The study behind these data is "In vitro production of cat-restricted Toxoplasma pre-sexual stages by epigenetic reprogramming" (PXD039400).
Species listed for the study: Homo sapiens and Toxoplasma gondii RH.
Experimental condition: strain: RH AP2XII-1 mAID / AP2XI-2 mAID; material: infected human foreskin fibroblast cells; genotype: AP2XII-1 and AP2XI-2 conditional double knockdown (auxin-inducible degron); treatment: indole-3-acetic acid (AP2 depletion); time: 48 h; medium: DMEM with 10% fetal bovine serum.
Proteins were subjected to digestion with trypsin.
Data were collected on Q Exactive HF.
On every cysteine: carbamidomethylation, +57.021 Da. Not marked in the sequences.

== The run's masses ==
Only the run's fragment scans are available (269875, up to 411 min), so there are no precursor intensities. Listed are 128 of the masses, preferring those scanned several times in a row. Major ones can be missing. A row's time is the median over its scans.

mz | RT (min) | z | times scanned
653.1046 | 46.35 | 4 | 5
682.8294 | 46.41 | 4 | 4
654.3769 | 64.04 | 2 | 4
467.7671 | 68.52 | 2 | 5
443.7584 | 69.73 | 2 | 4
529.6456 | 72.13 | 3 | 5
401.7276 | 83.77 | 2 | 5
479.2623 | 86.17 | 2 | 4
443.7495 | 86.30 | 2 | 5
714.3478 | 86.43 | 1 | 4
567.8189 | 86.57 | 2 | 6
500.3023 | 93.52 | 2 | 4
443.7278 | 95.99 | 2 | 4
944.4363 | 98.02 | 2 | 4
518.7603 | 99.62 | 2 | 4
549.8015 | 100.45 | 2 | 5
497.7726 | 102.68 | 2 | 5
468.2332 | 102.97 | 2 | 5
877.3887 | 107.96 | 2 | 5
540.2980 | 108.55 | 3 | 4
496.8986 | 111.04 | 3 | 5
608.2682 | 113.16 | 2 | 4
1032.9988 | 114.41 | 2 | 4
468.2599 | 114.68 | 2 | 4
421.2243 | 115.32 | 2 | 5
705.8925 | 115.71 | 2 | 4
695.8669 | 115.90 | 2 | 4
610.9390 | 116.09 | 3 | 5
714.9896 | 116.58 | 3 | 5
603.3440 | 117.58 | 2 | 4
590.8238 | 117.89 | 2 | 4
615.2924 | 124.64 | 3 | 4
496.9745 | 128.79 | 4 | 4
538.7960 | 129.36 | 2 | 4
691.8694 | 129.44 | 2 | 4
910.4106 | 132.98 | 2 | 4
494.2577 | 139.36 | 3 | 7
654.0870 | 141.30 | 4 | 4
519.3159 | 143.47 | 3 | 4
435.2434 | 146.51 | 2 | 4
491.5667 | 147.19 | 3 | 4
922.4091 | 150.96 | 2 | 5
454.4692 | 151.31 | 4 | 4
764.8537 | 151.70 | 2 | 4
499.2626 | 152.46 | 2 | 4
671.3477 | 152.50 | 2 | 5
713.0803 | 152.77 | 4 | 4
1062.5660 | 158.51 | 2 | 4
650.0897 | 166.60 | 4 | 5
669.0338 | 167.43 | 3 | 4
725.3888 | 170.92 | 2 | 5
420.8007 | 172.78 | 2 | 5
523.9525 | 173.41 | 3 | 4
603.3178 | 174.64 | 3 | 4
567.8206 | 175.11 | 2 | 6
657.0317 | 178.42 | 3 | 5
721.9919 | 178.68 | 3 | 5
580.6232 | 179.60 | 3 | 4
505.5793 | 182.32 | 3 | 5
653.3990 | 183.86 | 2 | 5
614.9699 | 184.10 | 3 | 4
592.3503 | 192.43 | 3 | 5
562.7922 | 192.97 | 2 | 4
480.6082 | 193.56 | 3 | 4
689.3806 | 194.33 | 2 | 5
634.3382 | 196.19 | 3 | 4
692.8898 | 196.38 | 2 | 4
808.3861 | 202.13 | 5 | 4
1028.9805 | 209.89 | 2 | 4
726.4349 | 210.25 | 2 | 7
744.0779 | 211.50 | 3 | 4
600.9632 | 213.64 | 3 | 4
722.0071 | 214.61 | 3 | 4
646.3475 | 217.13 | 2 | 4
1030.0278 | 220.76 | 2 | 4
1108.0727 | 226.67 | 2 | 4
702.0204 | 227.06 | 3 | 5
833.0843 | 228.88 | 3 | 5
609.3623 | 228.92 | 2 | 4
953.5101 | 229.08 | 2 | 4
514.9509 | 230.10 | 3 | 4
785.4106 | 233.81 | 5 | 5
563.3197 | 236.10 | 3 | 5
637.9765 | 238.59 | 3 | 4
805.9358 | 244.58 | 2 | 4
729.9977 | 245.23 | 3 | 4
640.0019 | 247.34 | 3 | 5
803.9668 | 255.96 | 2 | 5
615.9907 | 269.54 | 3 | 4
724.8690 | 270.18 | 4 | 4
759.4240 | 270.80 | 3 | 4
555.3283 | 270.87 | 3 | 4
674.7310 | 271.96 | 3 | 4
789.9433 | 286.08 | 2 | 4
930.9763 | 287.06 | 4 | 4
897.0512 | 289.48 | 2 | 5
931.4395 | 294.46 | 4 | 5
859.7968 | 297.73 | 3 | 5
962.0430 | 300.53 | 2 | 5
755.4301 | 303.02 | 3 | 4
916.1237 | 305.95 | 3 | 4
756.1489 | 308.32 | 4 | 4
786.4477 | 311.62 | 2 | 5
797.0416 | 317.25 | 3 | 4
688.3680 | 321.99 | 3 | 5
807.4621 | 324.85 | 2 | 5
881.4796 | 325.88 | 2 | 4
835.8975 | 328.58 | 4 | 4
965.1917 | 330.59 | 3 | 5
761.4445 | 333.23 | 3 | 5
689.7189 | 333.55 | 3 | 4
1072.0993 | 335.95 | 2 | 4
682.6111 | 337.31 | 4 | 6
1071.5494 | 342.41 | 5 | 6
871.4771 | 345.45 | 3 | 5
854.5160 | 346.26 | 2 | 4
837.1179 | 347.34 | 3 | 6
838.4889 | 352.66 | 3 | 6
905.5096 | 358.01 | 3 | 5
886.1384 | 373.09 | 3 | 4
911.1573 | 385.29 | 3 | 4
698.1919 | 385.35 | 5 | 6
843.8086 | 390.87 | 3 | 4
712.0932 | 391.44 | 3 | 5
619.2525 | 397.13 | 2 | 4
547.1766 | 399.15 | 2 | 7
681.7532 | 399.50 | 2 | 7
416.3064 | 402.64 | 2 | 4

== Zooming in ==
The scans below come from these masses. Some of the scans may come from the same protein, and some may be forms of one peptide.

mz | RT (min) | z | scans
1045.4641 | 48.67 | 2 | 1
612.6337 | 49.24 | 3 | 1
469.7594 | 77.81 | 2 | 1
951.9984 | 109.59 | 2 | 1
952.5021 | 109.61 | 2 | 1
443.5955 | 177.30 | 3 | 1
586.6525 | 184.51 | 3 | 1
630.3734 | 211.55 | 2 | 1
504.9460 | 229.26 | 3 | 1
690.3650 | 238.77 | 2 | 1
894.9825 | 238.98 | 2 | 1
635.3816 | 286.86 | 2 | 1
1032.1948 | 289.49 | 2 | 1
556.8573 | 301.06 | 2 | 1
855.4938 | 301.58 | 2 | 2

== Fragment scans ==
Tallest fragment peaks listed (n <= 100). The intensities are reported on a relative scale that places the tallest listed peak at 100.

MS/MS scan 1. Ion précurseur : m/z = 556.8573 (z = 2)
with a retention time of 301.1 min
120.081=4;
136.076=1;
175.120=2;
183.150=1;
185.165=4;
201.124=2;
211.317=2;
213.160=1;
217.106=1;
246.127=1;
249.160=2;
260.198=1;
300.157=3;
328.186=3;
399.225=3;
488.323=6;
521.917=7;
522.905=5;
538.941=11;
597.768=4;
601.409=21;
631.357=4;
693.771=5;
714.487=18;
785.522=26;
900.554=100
Fragment matches: 175.120 [y1], 185.165 [a2], 201.124 [internal LS], 213.160 [b2], 300.157 [internal LDA], 328.186 [b3], 399.225 [b4], 488.323 [y4], 601.409 [y5], 714.487 [y6], 785.522 [y7], 900.554 [y8]
Putative peptide: VLDALLSLLR
Estimated probability: 0.99
From: E3 ubiquitin-protein ligase listerin (TGRH88_012600, A0A7J6KAY0, Toxoplasma gondii)

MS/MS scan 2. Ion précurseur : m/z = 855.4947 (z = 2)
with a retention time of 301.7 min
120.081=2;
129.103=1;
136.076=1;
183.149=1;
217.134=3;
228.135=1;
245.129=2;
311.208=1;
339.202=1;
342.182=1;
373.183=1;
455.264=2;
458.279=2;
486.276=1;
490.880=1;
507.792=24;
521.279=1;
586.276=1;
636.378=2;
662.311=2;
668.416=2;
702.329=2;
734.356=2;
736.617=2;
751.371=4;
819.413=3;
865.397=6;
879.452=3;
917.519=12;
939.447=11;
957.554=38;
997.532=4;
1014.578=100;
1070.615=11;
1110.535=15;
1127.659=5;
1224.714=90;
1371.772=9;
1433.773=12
Fragment matches: 120.081 [imm F], 217.134 [internal PF-CO], 245.129 [internal PF], 311.208 [a4], 339.202 [b4], 342.182 [internal PFP], 455.264 [internal LPFP], 458.279 [a5], 486.276 [b5], 507.792 [y10^2], 917.519 [y9], 997.532 [y10-NH3], 1014.578 [y10], 1127.659 [y11], 1224.714 [y12], 1371.772 [y13]
Putative peptide: AGLPFPLPPVASAAVFR
Estimated probability: 0.90
From: E3 ubiquitin-protein ligase listerin (TGRH88_012600, A0A7J6KAY0, Toxoplasma gondii)

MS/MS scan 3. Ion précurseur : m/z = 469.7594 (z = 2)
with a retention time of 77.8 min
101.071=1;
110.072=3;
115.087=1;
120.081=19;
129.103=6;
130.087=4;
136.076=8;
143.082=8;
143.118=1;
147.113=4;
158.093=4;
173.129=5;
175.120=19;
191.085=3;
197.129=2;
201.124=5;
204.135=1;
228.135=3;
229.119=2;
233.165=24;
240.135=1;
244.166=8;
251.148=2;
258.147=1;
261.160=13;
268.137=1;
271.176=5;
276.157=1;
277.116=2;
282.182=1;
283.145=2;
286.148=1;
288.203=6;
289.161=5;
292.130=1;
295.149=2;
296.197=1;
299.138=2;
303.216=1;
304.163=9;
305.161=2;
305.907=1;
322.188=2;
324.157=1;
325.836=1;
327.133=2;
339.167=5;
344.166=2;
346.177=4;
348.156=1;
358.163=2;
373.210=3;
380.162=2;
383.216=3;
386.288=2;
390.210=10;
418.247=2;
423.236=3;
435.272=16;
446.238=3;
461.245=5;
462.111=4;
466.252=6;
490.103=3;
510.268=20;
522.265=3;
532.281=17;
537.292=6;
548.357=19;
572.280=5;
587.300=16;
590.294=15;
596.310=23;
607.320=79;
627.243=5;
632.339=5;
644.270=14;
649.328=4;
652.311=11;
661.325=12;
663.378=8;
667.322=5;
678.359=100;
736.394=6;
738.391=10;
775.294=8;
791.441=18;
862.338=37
Fragment matches: 120.081 [imm F], 158.093 [y1-NH3], 175.120 [y1], 233.165 [a2], 261.160 [b2], 282.182 [internal LAP], 304.163 [y5^2], 305.161 [y2-NH3], 322.188 [y2], 423.236 [y3], 461.245 [parent-NH3^2], 510.268 [y4], 590.294 [y5-NH3], 607.320 [y5], 678.359 [y6], 791.441 [y7]
Putative peptide: FLAPSTFR
Estimated probability: 0.99
From: E3 ubiquitin-protein ligase listerin (TGRH88_012600, A0A7J6KAY0, Toxoplasma gondii)

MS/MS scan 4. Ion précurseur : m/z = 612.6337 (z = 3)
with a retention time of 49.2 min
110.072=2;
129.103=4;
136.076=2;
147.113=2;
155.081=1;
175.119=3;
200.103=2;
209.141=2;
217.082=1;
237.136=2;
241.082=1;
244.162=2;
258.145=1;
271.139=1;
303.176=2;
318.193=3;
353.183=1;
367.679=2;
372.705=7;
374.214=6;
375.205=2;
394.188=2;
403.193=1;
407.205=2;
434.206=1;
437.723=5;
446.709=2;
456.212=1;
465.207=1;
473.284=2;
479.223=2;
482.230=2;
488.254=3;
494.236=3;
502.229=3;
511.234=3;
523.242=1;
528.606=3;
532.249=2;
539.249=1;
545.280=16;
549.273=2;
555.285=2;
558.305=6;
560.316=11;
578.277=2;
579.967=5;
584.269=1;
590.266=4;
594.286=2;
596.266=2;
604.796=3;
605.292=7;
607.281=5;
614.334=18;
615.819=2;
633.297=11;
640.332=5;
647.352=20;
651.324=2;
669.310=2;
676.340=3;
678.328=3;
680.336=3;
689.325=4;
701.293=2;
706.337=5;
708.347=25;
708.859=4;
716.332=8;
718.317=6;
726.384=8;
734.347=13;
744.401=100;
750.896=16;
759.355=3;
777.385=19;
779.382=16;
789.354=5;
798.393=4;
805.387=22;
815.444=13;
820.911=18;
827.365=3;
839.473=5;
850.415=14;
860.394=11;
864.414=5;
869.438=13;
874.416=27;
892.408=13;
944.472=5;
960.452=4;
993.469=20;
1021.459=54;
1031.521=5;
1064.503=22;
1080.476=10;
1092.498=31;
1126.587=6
Fragment matches: 136.076 [imm Y], 175.119 [y1], 200.103 [internal AAG], 217.082 [internal SE], 258.145 [internal SVA], 303.176 [y3], 367.679 [b6^2], 372.705 [y8^2], 374.214 [y4], 394.188 [b7-H2O^2], 403.193 [b7^2], 407.205 [b3], 446.709 [b8^2], 473.284 [y5], 502.229 [b9-H2O^2], 511.234 [b9^2], 560.316 [y6], 633.297 [b5], 647.352 [y7], 706.337 [y15-H2O^2], 716.332 [b6-H2O], 726.384 [y8-H2O], 734.347 [b6], 744.401 [y8], 805.387 [b7], 815.444 [y9], 874.416 [b8-H2O], 892.408 [b8], 944.472 [y10], 993.469 [a9], 1021.459 [b9], 1031.521 [y11], 1064.503 [a10], 1092.498 [b10]
Putative peptide: SRYPETASEAPSSVAAGR
Estimated probability: 0.99
From: E3 ubiquitin-protein ligase listerin (TGRH88_012600, A0A7J6KAY0, Toxoplasma gondii)

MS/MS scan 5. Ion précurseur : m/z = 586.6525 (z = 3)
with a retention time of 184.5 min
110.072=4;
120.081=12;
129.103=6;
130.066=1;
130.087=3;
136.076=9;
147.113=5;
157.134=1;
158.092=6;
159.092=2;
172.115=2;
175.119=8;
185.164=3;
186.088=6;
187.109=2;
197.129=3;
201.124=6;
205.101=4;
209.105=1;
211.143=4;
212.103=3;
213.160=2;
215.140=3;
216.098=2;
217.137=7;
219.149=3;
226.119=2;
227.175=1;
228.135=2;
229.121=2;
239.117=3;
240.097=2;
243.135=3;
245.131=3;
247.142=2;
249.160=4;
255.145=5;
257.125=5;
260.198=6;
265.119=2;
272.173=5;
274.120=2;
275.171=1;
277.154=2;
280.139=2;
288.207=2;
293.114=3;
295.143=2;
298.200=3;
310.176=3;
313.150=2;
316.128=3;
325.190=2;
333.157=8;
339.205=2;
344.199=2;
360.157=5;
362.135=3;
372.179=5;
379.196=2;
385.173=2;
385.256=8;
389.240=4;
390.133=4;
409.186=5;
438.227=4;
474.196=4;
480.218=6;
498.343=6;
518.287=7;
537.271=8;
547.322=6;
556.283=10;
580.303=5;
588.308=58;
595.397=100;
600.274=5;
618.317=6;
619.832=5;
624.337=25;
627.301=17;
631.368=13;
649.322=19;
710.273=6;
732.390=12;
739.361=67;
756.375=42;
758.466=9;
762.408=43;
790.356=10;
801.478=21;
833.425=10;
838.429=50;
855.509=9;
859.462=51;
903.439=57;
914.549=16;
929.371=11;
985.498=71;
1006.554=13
Fragment matches: 110.072 [imm H], 120.081 [imm F], 136.076 [imm Y], 158.092 [y1-NH3], 175.119 [y1], 249.160 [a2], 255.145 [y2-NH3], 272.173 [y2], 277.154 [b2], 280.139 [internal AAH], 298.200 [y5^2], 385.256 [y3], 409.186 [internal AHAE], 498.343 [y4], 556.283 [b5], 595.397 [y5], 732.390 [y13-H2O^2], 756.375 [b7], 758.466 [y6], 855.509 [y7], 903.439 [b8]
Putative peptide: YIAAHAEFPYPLLPR
Estimated probability: 0.99
From: E3 ubiquitin-protein ligase listerin (TGRH88_012600, A0A7J6KAY0, Toxoplasma gondii)

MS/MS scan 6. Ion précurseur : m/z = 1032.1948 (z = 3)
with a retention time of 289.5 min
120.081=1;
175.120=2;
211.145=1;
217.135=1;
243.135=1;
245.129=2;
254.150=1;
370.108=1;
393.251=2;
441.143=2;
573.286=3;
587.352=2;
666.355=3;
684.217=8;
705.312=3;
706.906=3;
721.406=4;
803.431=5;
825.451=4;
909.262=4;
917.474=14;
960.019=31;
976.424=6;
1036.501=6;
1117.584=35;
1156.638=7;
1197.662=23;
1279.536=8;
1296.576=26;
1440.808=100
Fragment matches: 120.081 [imm F], 175.120 [y1], 211.145 [internal LP], 217.135 [internal PF-CO], 245.129 [internal PF], 587.352 [y5], 803.431 [y7], 917.474 [y8], 1117.584 [y10], 1279.536 [b14-NH3], 1440.808 [y13]
Putative peptide: QHASEEGATAGDAAPFLPLISLNSEEAVLR at M+1
Estimated probability: 0.60
From: E3 ubiquitin-protein ligase listerin (TGRH88_012600, A0A7J6KAY0, Toxoplasma gondii), if the peptide is right

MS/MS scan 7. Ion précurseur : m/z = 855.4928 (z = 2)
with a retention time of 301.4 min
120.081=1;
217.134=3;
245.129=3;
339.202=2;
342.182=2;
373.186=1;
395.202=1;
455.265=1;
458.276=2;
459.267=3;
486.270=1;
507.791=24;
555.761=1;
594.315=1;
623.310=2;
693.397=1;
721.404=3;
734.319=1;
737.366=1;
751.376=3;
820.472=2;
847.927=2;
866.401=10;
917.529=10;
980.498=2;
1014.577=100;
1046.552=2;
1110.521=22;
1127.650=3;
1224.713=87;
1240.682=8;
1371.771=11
Same precursor as scan 2 and at about the same time. Recurring here: scan 2's b4, b5, y9, y10, y10^2, y11, y12 and y13.
Fragment matches: 120.081 [imm F], 217.134 [internal PF-CO], 245.129 [internal PF], 339.202 [b4], 342.182 [internal PFP], 455.265 [internal LPFP], 458.276 [a5], 459.267 [y9^2], 486.270 [b5], 507.791 [y10^2], 721.404 [y7], 820.472 [y8], 917.529 [y9], 1014.577 [y10], 1127.650 [y11], 1224.713 [y12], 1371.771 [y13]
Putative peptide: AGLPFPLPPVASAAVFR
Estimated probability: 0.90
From: E3 ubiquitin-protein ligase listerin (TGRH88_012600, A0A7J6KAY0, Toxoplasma gondii)
Further peaks fit a co-eluting peptide: KDLYLASVFHATAFELDTDGNPFDQDIYGR, 4+, precursor 855.41. Ions: 395.202 [y3], 751.376 [y6], 866.401 [y7], 1110.521 [y9]

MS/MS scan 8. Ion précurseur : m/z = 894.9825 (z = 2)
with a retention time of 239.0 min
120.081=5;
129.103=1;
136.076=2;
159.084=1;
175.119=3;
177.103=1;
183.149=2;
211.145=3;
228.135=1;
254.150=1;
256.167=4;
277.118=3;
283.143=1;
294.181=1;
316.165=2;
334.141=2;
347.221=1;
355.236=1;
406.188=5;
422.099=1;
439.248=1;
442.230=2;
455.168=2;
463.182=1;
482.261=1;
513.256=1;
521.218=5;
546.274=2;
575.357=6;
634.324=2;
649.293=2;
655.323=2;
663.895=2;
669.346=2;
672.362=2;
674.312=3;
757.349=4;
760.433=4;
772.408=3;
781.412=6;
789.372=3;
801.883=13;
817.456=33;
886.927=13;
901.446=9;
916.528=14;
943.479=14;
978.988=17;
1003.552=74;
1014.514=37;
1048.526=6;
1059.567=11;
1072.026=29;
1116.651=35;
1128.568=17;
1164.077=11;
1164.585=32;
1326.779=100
Fragment matches: 120.081 [imm F], 175.119 [y1], 183.149 [internal PL-CO], 211.145 [internal PL], 277.118 [internal FE], 334.141 [b3], 463.182 [b4], 575.357 [y5], 663.895 [y13^2], 760.433 [y7], 817.456 [y8], 916.528 [y9], 1003.552 [y10], 1116.651 [y11], 1326.779 [y13]
Putative peptide: DAFEPLLSVGNATSLVR
Estimated probability: 0.99
From: E3 ubiquitin-protein ligase listerin (TGRH88_012600, A0A7J6KAY0, Toxoplasma gondii)

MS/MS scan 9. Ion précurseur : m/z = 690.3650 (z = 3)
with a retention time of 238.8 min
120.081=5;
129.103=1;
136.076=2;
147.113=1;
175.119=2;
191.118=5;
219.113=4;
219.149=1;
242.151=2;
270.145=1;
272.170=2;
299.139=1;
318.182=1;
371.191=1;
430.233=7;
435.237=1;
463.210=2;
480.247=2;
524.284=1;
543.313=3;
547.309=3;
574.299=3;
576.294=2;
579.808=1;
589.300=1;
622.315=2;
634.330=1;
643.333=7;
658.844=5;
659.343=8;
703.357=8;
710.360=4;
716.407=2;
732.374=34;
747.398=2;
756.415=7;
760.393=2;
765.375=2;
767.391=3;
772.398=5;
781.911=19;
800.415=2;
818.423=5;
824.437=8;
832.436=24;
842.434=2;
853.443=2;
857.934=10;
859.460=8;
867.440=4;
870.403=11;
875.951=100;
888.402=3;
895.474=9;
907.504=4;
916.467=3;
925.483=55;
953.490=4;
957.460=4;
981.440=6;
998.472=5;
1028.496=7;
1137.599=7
Fragment matches: 120.081 [imm F], 175.119 [y1], 191.118 [a2], 219.113 [b2], 318.182 [b3], 371.191 [internal ALAD], 430.233 [y7^2], 579.808 [y10^2], 658.844 [y12^2], 659.343 [y12^2 13C], 703.357 [y6], 732.374 [y13^2], 781.911 [y14^2], 832.436 [y15^2], 842.434 [y7-NH3], 859.460 [y7], 867.440 [y16-NH3^2], 875.951 [y16^2], 925.483 [y17^2], 957.460 [y8-NH3], 1028.496 [y9-NH3]
Putative peptide: AFVSTVFSALADRPLCASR at M+1
Estimated probability: 0.99
From: E3 ubiquitin-protein ligase listerin (TGRH88_012600, A0A7J6KAY0, Toxoplasma gondii)

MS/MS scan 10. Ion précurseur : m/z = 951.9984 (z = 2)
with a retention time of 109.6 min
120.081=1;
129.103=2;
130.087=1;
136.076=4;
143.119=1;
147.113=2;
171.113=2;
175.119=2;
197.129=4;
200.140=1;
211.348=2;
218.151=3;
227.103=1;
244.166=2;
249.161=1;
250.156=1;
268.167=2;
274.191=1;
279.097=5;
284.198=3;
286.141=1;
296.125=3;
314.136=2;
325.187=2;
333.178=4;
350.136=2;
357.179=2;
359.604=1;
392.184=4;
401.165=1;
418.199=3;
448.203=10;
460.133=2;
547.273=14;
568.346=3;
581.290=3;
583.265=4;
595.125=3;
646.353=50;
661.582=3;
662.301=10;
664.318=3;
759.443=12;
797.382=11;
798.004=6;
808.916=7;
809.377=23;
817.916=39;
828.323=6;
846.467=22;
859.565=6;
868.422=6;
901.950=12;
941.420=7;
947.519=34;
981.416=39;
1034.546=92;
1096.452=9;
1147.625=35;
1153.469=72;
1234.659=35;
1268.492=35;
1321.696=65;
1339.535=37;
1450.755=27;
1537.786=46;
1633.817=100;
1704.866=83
Fragment matches: 175.119 [y1], 197.129 [b2], 250.156 [b3-H2O], 268.167 [b3], 296.125 [internal PSE-H2O], 314.136 [internal PSE], 401.165 [internal PSES], 581.290 [b6], 646.353 [y6], 759.443 [y7], 808.916 [y16-H2O^2], 817.916 [y16^2], 846.467 [y8], 901.950 [y18^2], 947.519 [y9], 1034.546 [y10], 1147.625 [y11], 1234.659 [y12], 1321.696 [y13], 1450.755 [y14], 1537.786 [y15]
Putative peptide: VPAPSESSLSTSLPSSLSR at M+1
Estimated probability: 0.99
From: E3 ubiquitin-protein ligase listerin (TGRH88_012600, A0A7J6KAY0, Toxoplasma gondii)

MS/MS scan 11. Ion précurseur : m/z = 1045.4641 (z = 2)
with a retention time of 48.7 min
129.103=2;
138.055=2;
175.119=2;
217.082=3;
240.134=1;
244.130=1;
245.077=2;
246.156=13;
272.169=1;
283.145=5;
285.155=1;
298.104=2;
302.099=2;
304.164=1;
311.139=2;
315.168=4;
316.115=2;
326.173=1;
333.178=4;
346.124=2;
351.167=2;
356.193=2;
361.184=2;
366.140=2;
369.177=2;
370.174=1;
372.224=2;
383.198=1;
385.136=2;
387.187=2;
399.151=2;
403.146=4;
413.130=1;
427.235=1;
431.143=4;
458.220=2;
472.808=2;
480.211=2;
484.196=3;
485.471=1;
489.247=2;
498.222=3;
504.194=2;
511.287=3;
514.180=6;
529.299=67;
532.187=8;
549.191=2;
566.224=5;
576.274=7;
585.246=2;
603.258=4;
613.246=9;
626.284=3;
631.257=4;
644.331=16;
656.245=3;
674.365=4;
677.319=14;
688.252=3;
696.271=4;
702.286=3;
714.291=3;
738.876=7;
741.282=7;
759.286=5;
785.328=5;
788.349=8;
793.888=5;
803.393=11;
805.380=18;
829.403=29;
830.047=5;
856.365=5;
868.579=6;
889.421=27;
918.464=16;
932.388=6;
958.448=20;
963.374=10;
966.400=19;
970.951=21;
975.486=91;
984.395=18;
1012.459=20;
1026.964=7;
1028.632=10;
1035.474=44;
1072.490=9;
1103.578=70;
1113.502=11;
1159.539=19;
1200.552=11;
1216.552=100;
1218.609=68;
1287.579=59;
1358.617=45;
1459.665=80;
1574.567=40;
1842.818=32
Fragment matches: 129.103 [y1-H2O], 217.082 [b2], 244.130 [internal TAA], 245.077 [internal DE], 298.104 [internal EGE-H2O], 302.099 [internal DEG], 315.168 [y3-H2O], 316.115 [internal EGE], 326.173 [internal PVE], 333.178 [y3], 346.124 [b3], 385.136 [b4-H2O], 387.187 [internal GEVT], 403.146 [b4], 431.143 [internal DEGE], 504.194 [a5], 511.287 [y5-H2O], 514.180 [b5-H2O], 529.299 [y5], 532.187 [b5], 603.258 [a6], 613.246 [b6-H2O], 631.257 [b6], 644.331 [y6], 714.291 [b7-H2O], 785.328 [b8-H2O], 829.403 [y8], 856.365 [b9-H2O], 958.448 [y9], 1072.490 [y10], 1216.552 [y12], 1287.579 [y13], 1358.617 [y14], 1459.665 [y15]
Putative peptide: TDEGEVTAAGSNEGQDPVEGK
Estimated probability: 0.99
From: E3 ubiquitin-protein ligase listerin (TGRH88_012600, A0A7J6KAY0, Toxoplasma gondii)

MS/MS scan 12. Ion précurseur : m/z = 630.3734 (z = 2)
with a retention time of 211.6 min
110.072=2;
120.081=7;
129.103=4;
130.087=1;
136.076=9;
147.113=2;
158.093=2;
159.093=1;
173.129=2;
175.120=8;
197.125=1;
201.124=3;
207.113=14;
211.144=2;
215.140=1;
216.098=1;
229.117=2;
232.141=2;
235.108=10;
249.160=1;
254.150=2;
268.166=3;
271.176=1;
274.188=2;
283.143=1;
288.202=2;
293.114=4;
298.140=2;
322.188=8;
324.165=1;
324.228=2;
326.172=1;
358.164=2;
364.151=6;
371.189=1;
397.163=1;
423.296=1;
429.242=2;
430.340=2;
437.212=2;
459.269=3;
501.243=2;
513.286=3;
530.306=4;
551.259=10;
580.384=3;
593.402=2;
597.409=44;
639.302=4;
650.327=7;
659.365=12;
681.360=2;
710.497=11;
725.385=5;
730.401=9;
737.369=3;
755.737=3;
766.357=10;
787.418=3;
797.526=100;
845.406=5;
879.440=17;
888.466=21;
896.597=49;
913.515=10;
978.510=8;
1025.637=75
Fragment matches: 136.076 [imm Y], 158.093 [y1-NH3], 173.129 [internal SL-CO], 175.120 [y1], 201.124 [internal SL], 207.113 [a2], 211.144 [internal LP], 229.117 [internal EV], 235.108 [b2], 274.188 [y2], 293.114 [internal YE], 324.228 [internal LPL], 364.151 [b3], 423.296 [internal PLLV], 580.384 [y5-NH3], 597.409 [y5], 710.497 [y6], 797.526 [y7], 896.597 [y8], 1025.637 [y9]
Putative peptide: AYEVSLPLLVR
Estimated probability: 0.99
From: E3 ubiquitin-protein ligase listerin (TGRH88_012600, A0A7J6KAY0, Toxoplasma gondii)

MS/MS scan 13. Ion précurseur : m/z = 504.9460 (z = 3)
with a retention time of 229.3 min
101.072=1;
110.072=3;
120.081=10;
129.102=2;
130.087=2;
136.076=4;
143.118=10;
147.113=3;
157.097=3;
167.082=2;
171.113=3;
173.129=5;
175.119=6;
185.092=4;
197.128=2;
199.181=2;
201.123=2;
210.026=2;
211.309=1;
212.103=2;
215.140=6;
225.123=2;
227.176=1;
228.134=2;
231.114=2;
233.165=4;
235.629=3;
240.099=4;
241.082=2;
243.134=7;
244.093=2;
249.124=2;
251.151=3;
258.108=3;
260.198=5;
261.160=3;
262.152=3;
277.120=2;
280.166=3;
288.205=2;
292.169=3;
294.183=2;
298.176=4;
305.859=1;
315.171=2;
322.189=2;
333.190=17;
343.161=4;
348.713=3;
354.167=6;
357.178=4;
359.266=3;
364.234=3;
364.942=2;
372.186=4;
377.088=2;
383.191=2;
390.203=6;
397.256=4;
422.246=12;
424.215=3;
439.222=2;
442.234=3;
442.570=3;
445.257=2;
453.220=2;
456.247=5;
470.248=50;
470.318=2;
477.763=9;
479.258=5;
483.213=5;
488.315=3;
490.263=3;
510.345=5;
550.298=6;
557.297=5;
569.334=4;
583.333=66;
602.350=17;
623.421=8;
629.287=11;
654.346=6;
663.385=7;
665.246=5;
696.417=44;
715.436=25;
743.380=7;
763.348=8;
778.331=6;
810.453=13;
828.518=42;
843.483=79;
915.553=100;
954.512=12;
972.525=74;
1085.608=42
Fragment matches: 101.072 [imm Q], 110.072 [imm H], 120.081 [imm F], 143.118 [a2], 171.113 [b2], 175.119 [y1], 199.181 [internal LL-CO], 215.140 [internal EL-CO], 225.123 [internal EL-H2O], 227.176 [internal LL], 233.165 [internal FL-CO], 235.629 [y4^2], 240.099 [internal QE-H2O], 243.134 [internal EL], 249.124 [internal EF-CO], 251.151 [internal LH], 258.108 [internal QE], 261.160 [internal FL], 262.152 [y2], 277.120 [internal EF], 292.169 [y5^2], 322.189 [internal LHA], 333.190 [y3], 348.713 [y6^2], 364.234 [internal LLH], 390.203 [internal LEF], 422.246 [y7^2], 453.220 [y4-NH3], 470.248 [y4], 477.763 [y8-H2O^2], 583.333 [y5], 696.417 [y6], 843.483 [y7], 954.512 [y8-H2O], 972.525 [y8], 1085.608 [y9]
Putative peptide: GLQELEFLLHASR
Estimated probability: 0.99
From: E3 ubiquitin-protein ligase listerin (TGRH88_012600, A0A7J6KAY0, Toxoplasma gondii)

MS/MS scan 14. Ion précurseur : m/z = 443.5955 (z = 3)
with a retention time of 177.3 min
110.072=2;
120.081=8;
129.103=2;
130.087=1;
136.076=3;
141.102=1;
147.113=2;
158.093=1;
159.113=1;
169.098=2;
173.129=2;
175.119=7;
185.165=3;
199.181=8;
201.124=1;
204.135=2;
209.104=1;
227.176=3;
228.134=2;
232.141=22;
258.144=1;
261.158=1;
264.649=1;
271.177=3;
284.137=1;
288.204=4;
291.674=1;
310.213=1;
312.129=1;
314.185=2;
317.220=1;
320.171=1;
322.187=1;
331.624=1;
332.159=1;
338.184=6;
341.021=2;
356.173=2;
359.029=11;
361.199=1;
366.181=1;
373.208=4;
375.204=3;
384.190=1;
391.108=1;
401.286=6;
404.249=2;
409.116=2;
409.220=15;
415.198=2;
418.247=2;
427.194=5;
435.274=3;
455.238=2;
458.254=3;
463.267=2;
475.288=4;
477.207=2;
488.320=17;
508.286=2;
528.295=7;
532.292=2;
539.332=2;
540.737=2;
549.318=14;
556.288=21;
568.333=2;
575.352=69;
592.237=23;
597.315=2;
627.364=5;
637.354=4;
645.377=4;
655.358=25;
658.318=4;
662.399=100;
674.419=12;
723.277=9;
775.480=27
Fragment matches: 110.072 [imm H], 120.081 [imm F], 158.093 [y1-NH3], 173.129 [a2], 175.119 [y1], 201.124 [b2], 271.177 [y2-NH3], 288.204 [y2], 320.171 [b3-H2O], 322.187 [internal LHA], 338.184 [b3], 356.173 [internal HAF], 373.208 [internal VVSS], 401.286 [y3], 409.220 [b4], 455.238 [internal HAFV], 488.320 [y4], 528.295 [a5], 556.288 [b5], 575.352 [y5], 627.364 [a6], 637.354 [b6-H2O], 655.358 [b6], 674.419 [y6]
Putative peptide: SLHAFVVSSLLR
Estimated probability: 0.99
From: E3 ubiquitin-protein ligase listerin (TGRH88_012600, A0A7J6KAY0, Toxoplasma gondii)

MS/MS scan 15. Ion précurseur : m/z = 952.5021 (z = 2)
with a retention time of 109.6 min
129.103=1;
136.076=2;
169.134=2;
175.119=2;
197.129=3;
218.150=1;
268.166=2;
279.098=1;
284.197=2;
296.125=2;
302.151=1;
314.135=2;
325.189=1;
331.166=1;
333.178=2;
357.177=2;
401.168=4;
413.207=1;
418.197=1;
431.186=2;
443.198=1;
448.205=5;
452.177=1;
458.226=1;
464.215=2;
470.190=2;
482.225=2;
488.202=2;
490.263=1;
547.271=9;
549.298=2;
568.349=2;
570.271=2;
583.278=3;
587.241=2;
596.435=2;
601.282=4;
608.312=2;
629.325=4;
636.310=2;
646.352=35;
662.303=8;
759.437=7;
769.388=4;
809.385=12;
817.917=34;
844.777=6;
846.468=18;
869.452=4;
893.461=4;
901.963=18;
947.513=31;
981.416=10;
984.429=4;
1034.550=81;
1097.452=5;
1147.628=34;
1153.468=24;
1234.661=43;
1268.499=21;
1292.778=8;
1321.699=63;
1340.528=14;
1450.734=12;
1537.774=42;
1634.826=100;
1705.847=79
Fragment matches: 169.134 [a2], 175.119 [y1], 197.129 [b2], 268.166 [b3], 296.125 [internal PSE-H2O], 314.135 [internal PSE], 401.168 [internal PSES], 482.225 [internal PAPSE], 488.202 [internal PSESS], 549.298 [y5], 601.282 [internal PSESSL], 629.325 [y6-NH3], 646.352 [y6], 759.437 [y7], 769.388 [y15^2], 817.917 [y16^2], 846.468 [y8], 901.963 [y18^2], 947.513 [y9], 1034.550 [y10], 1147.628 [y11], 1234.661 [y12], 1321.699 [y13], 1450.734 [y14], 1537.774 [y15], 1634.826 [y16], 1705.847 [y17]
Putative peptide: VPAPSESSLSTSLPSSLSR at M+2
Estimated probability: 0.99
From: E3 ubiquitin-protein ligase listerin (TGRH88_012600, A0A7J6KAY0, Toxoplasma gondii)

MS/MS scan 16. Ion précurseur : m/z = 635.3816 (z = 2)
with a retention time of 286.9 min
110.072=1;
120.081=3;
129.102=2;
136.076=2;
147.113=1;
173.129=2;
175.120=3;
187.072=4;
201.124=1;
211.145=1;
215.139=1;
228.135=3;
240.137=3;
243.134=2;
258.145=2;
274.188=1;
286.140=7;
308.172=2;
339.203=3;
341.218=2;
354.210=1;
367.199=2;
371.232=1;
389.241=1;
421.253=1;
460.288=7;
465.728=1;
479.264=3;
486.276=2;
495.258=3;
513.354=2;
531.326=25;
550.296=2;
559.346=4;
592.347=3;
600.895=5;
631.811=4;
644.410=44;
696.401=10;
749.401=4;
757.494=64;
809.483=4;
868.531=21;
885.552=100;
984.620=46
Fragment matches: 175.120 [y1], 187.072 [b2], 228.135 [internal VQ], 258.145 [a3], 274.188 [y2], 286.140 [b3], 341.218 [internal VQL], 367.199 [b4-H2O], 371.232 [internal LASV], 460.288 [y4], 495.258 [b5-H2O], 531.326 [y5], 644.410 [y6], 757.494 [y7], 868.531 [y8-NH3], 885.552 [y8], 984.620 [y9]
Putative peptide: EGVVQLLASVVR
Estimated probability: 0.99
From: E3 ubiquitin-protein ligase listerin (TGRH88_012600, A0A7J6KAY0, Toxoplasma gondii)

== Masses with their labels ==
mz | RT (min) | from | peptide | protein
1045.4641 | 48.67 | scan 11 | TDEGEVTAAGSNEGQDPVEGK | E3 ubiquitin-protein ligase listerin (A0A7J6KAY0)
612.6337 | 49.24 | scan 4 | SRYPETASEAPSSVAAGR | E3 ubiquitin-protein ligase listerin (A0A7J6KAY0)
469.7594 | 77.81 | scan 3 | FLAPSTFR | E3 ubiquitin-protein ligase listerin (A0A7J6KAY0)
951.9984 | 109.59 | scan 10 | VPAPSESSLSTSLPSSLSR at M+1 | E3 ubiquitin-protein ligase listerin (A0A7J6KAY0)
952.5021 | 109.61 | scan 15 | VPAPSESSLSTSLPSSLSR at M+2 | E3 ubiquitin-protein ligase listerin (A0A7J6KAY0)
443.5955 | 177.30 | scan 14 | SLHAFVVSSLLR | E3 ubiquitin-protein ligase listerin (A0A7J6KAY0)
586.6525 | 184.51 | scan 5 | YIAAHAEFPYPLLPR | E3 ubiquitin-protein ligase listerin (A0A7J6KAY0)
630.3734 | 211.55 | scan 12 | AYEVSLPLLVR | E3 ubiquitin-protein ligase listerin (A0A7J6KAY0)
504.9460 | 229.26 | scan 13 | GLQELEFLLHASR | E3 ubiquitin-protein ligase listerin (A0A7J6KAY0)
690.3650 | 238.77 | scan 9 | AFVSTVFSALADRPLCASR at M+1 | E3 ubiquitin-protein ligase listerin (A0A7J6KAY0)
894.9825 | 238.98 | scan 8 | DAFEPLLSVGNATSLVR | E3 ubiquitin-protein ligase listerin (A0A7J6KAY0)
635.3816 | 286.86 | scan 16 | EGVVQLLASVVR | E3 ubiquitin-protein ligase listerin (A0A7J6KAY0)
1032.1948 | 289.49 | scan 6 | QHASEEGATAGDAAPFLPLISLNSEEAVLR at M+1 (uncertain) | E3 ubiquitin-protein ligase listerin (A0A7J6KAY0), if the peptide is right
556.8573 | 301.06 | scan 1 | VLDALLSLLR | E3 ubiquitin-protein ligase listerin (A0A7J6KAY0)
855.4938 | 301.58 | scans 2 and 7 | AGLPFPLPPVASAAVFR | E3 ubiquitin-protein ligase listerin (A0A7J6KAY0)

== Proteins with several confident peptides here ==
- Scans 1, 2, 3, 4, 5, 7, 8, 9, 10, 11, 12, 13, 14, 15 and 16: 13 peptides of E3 ubiquitin-protein ligase listerin (TGRH88_012600, A0A7J6KAY0, Toxoplasma gondii). These scans cover residues 116-133, 168-180, 487-511, 532-548, 622-655, 869-889, 1101-1111, 1237-1248, 1375-1386, 1782-1800 and 1857-1866 of its 3868 residues. Scan 6 may belong here too.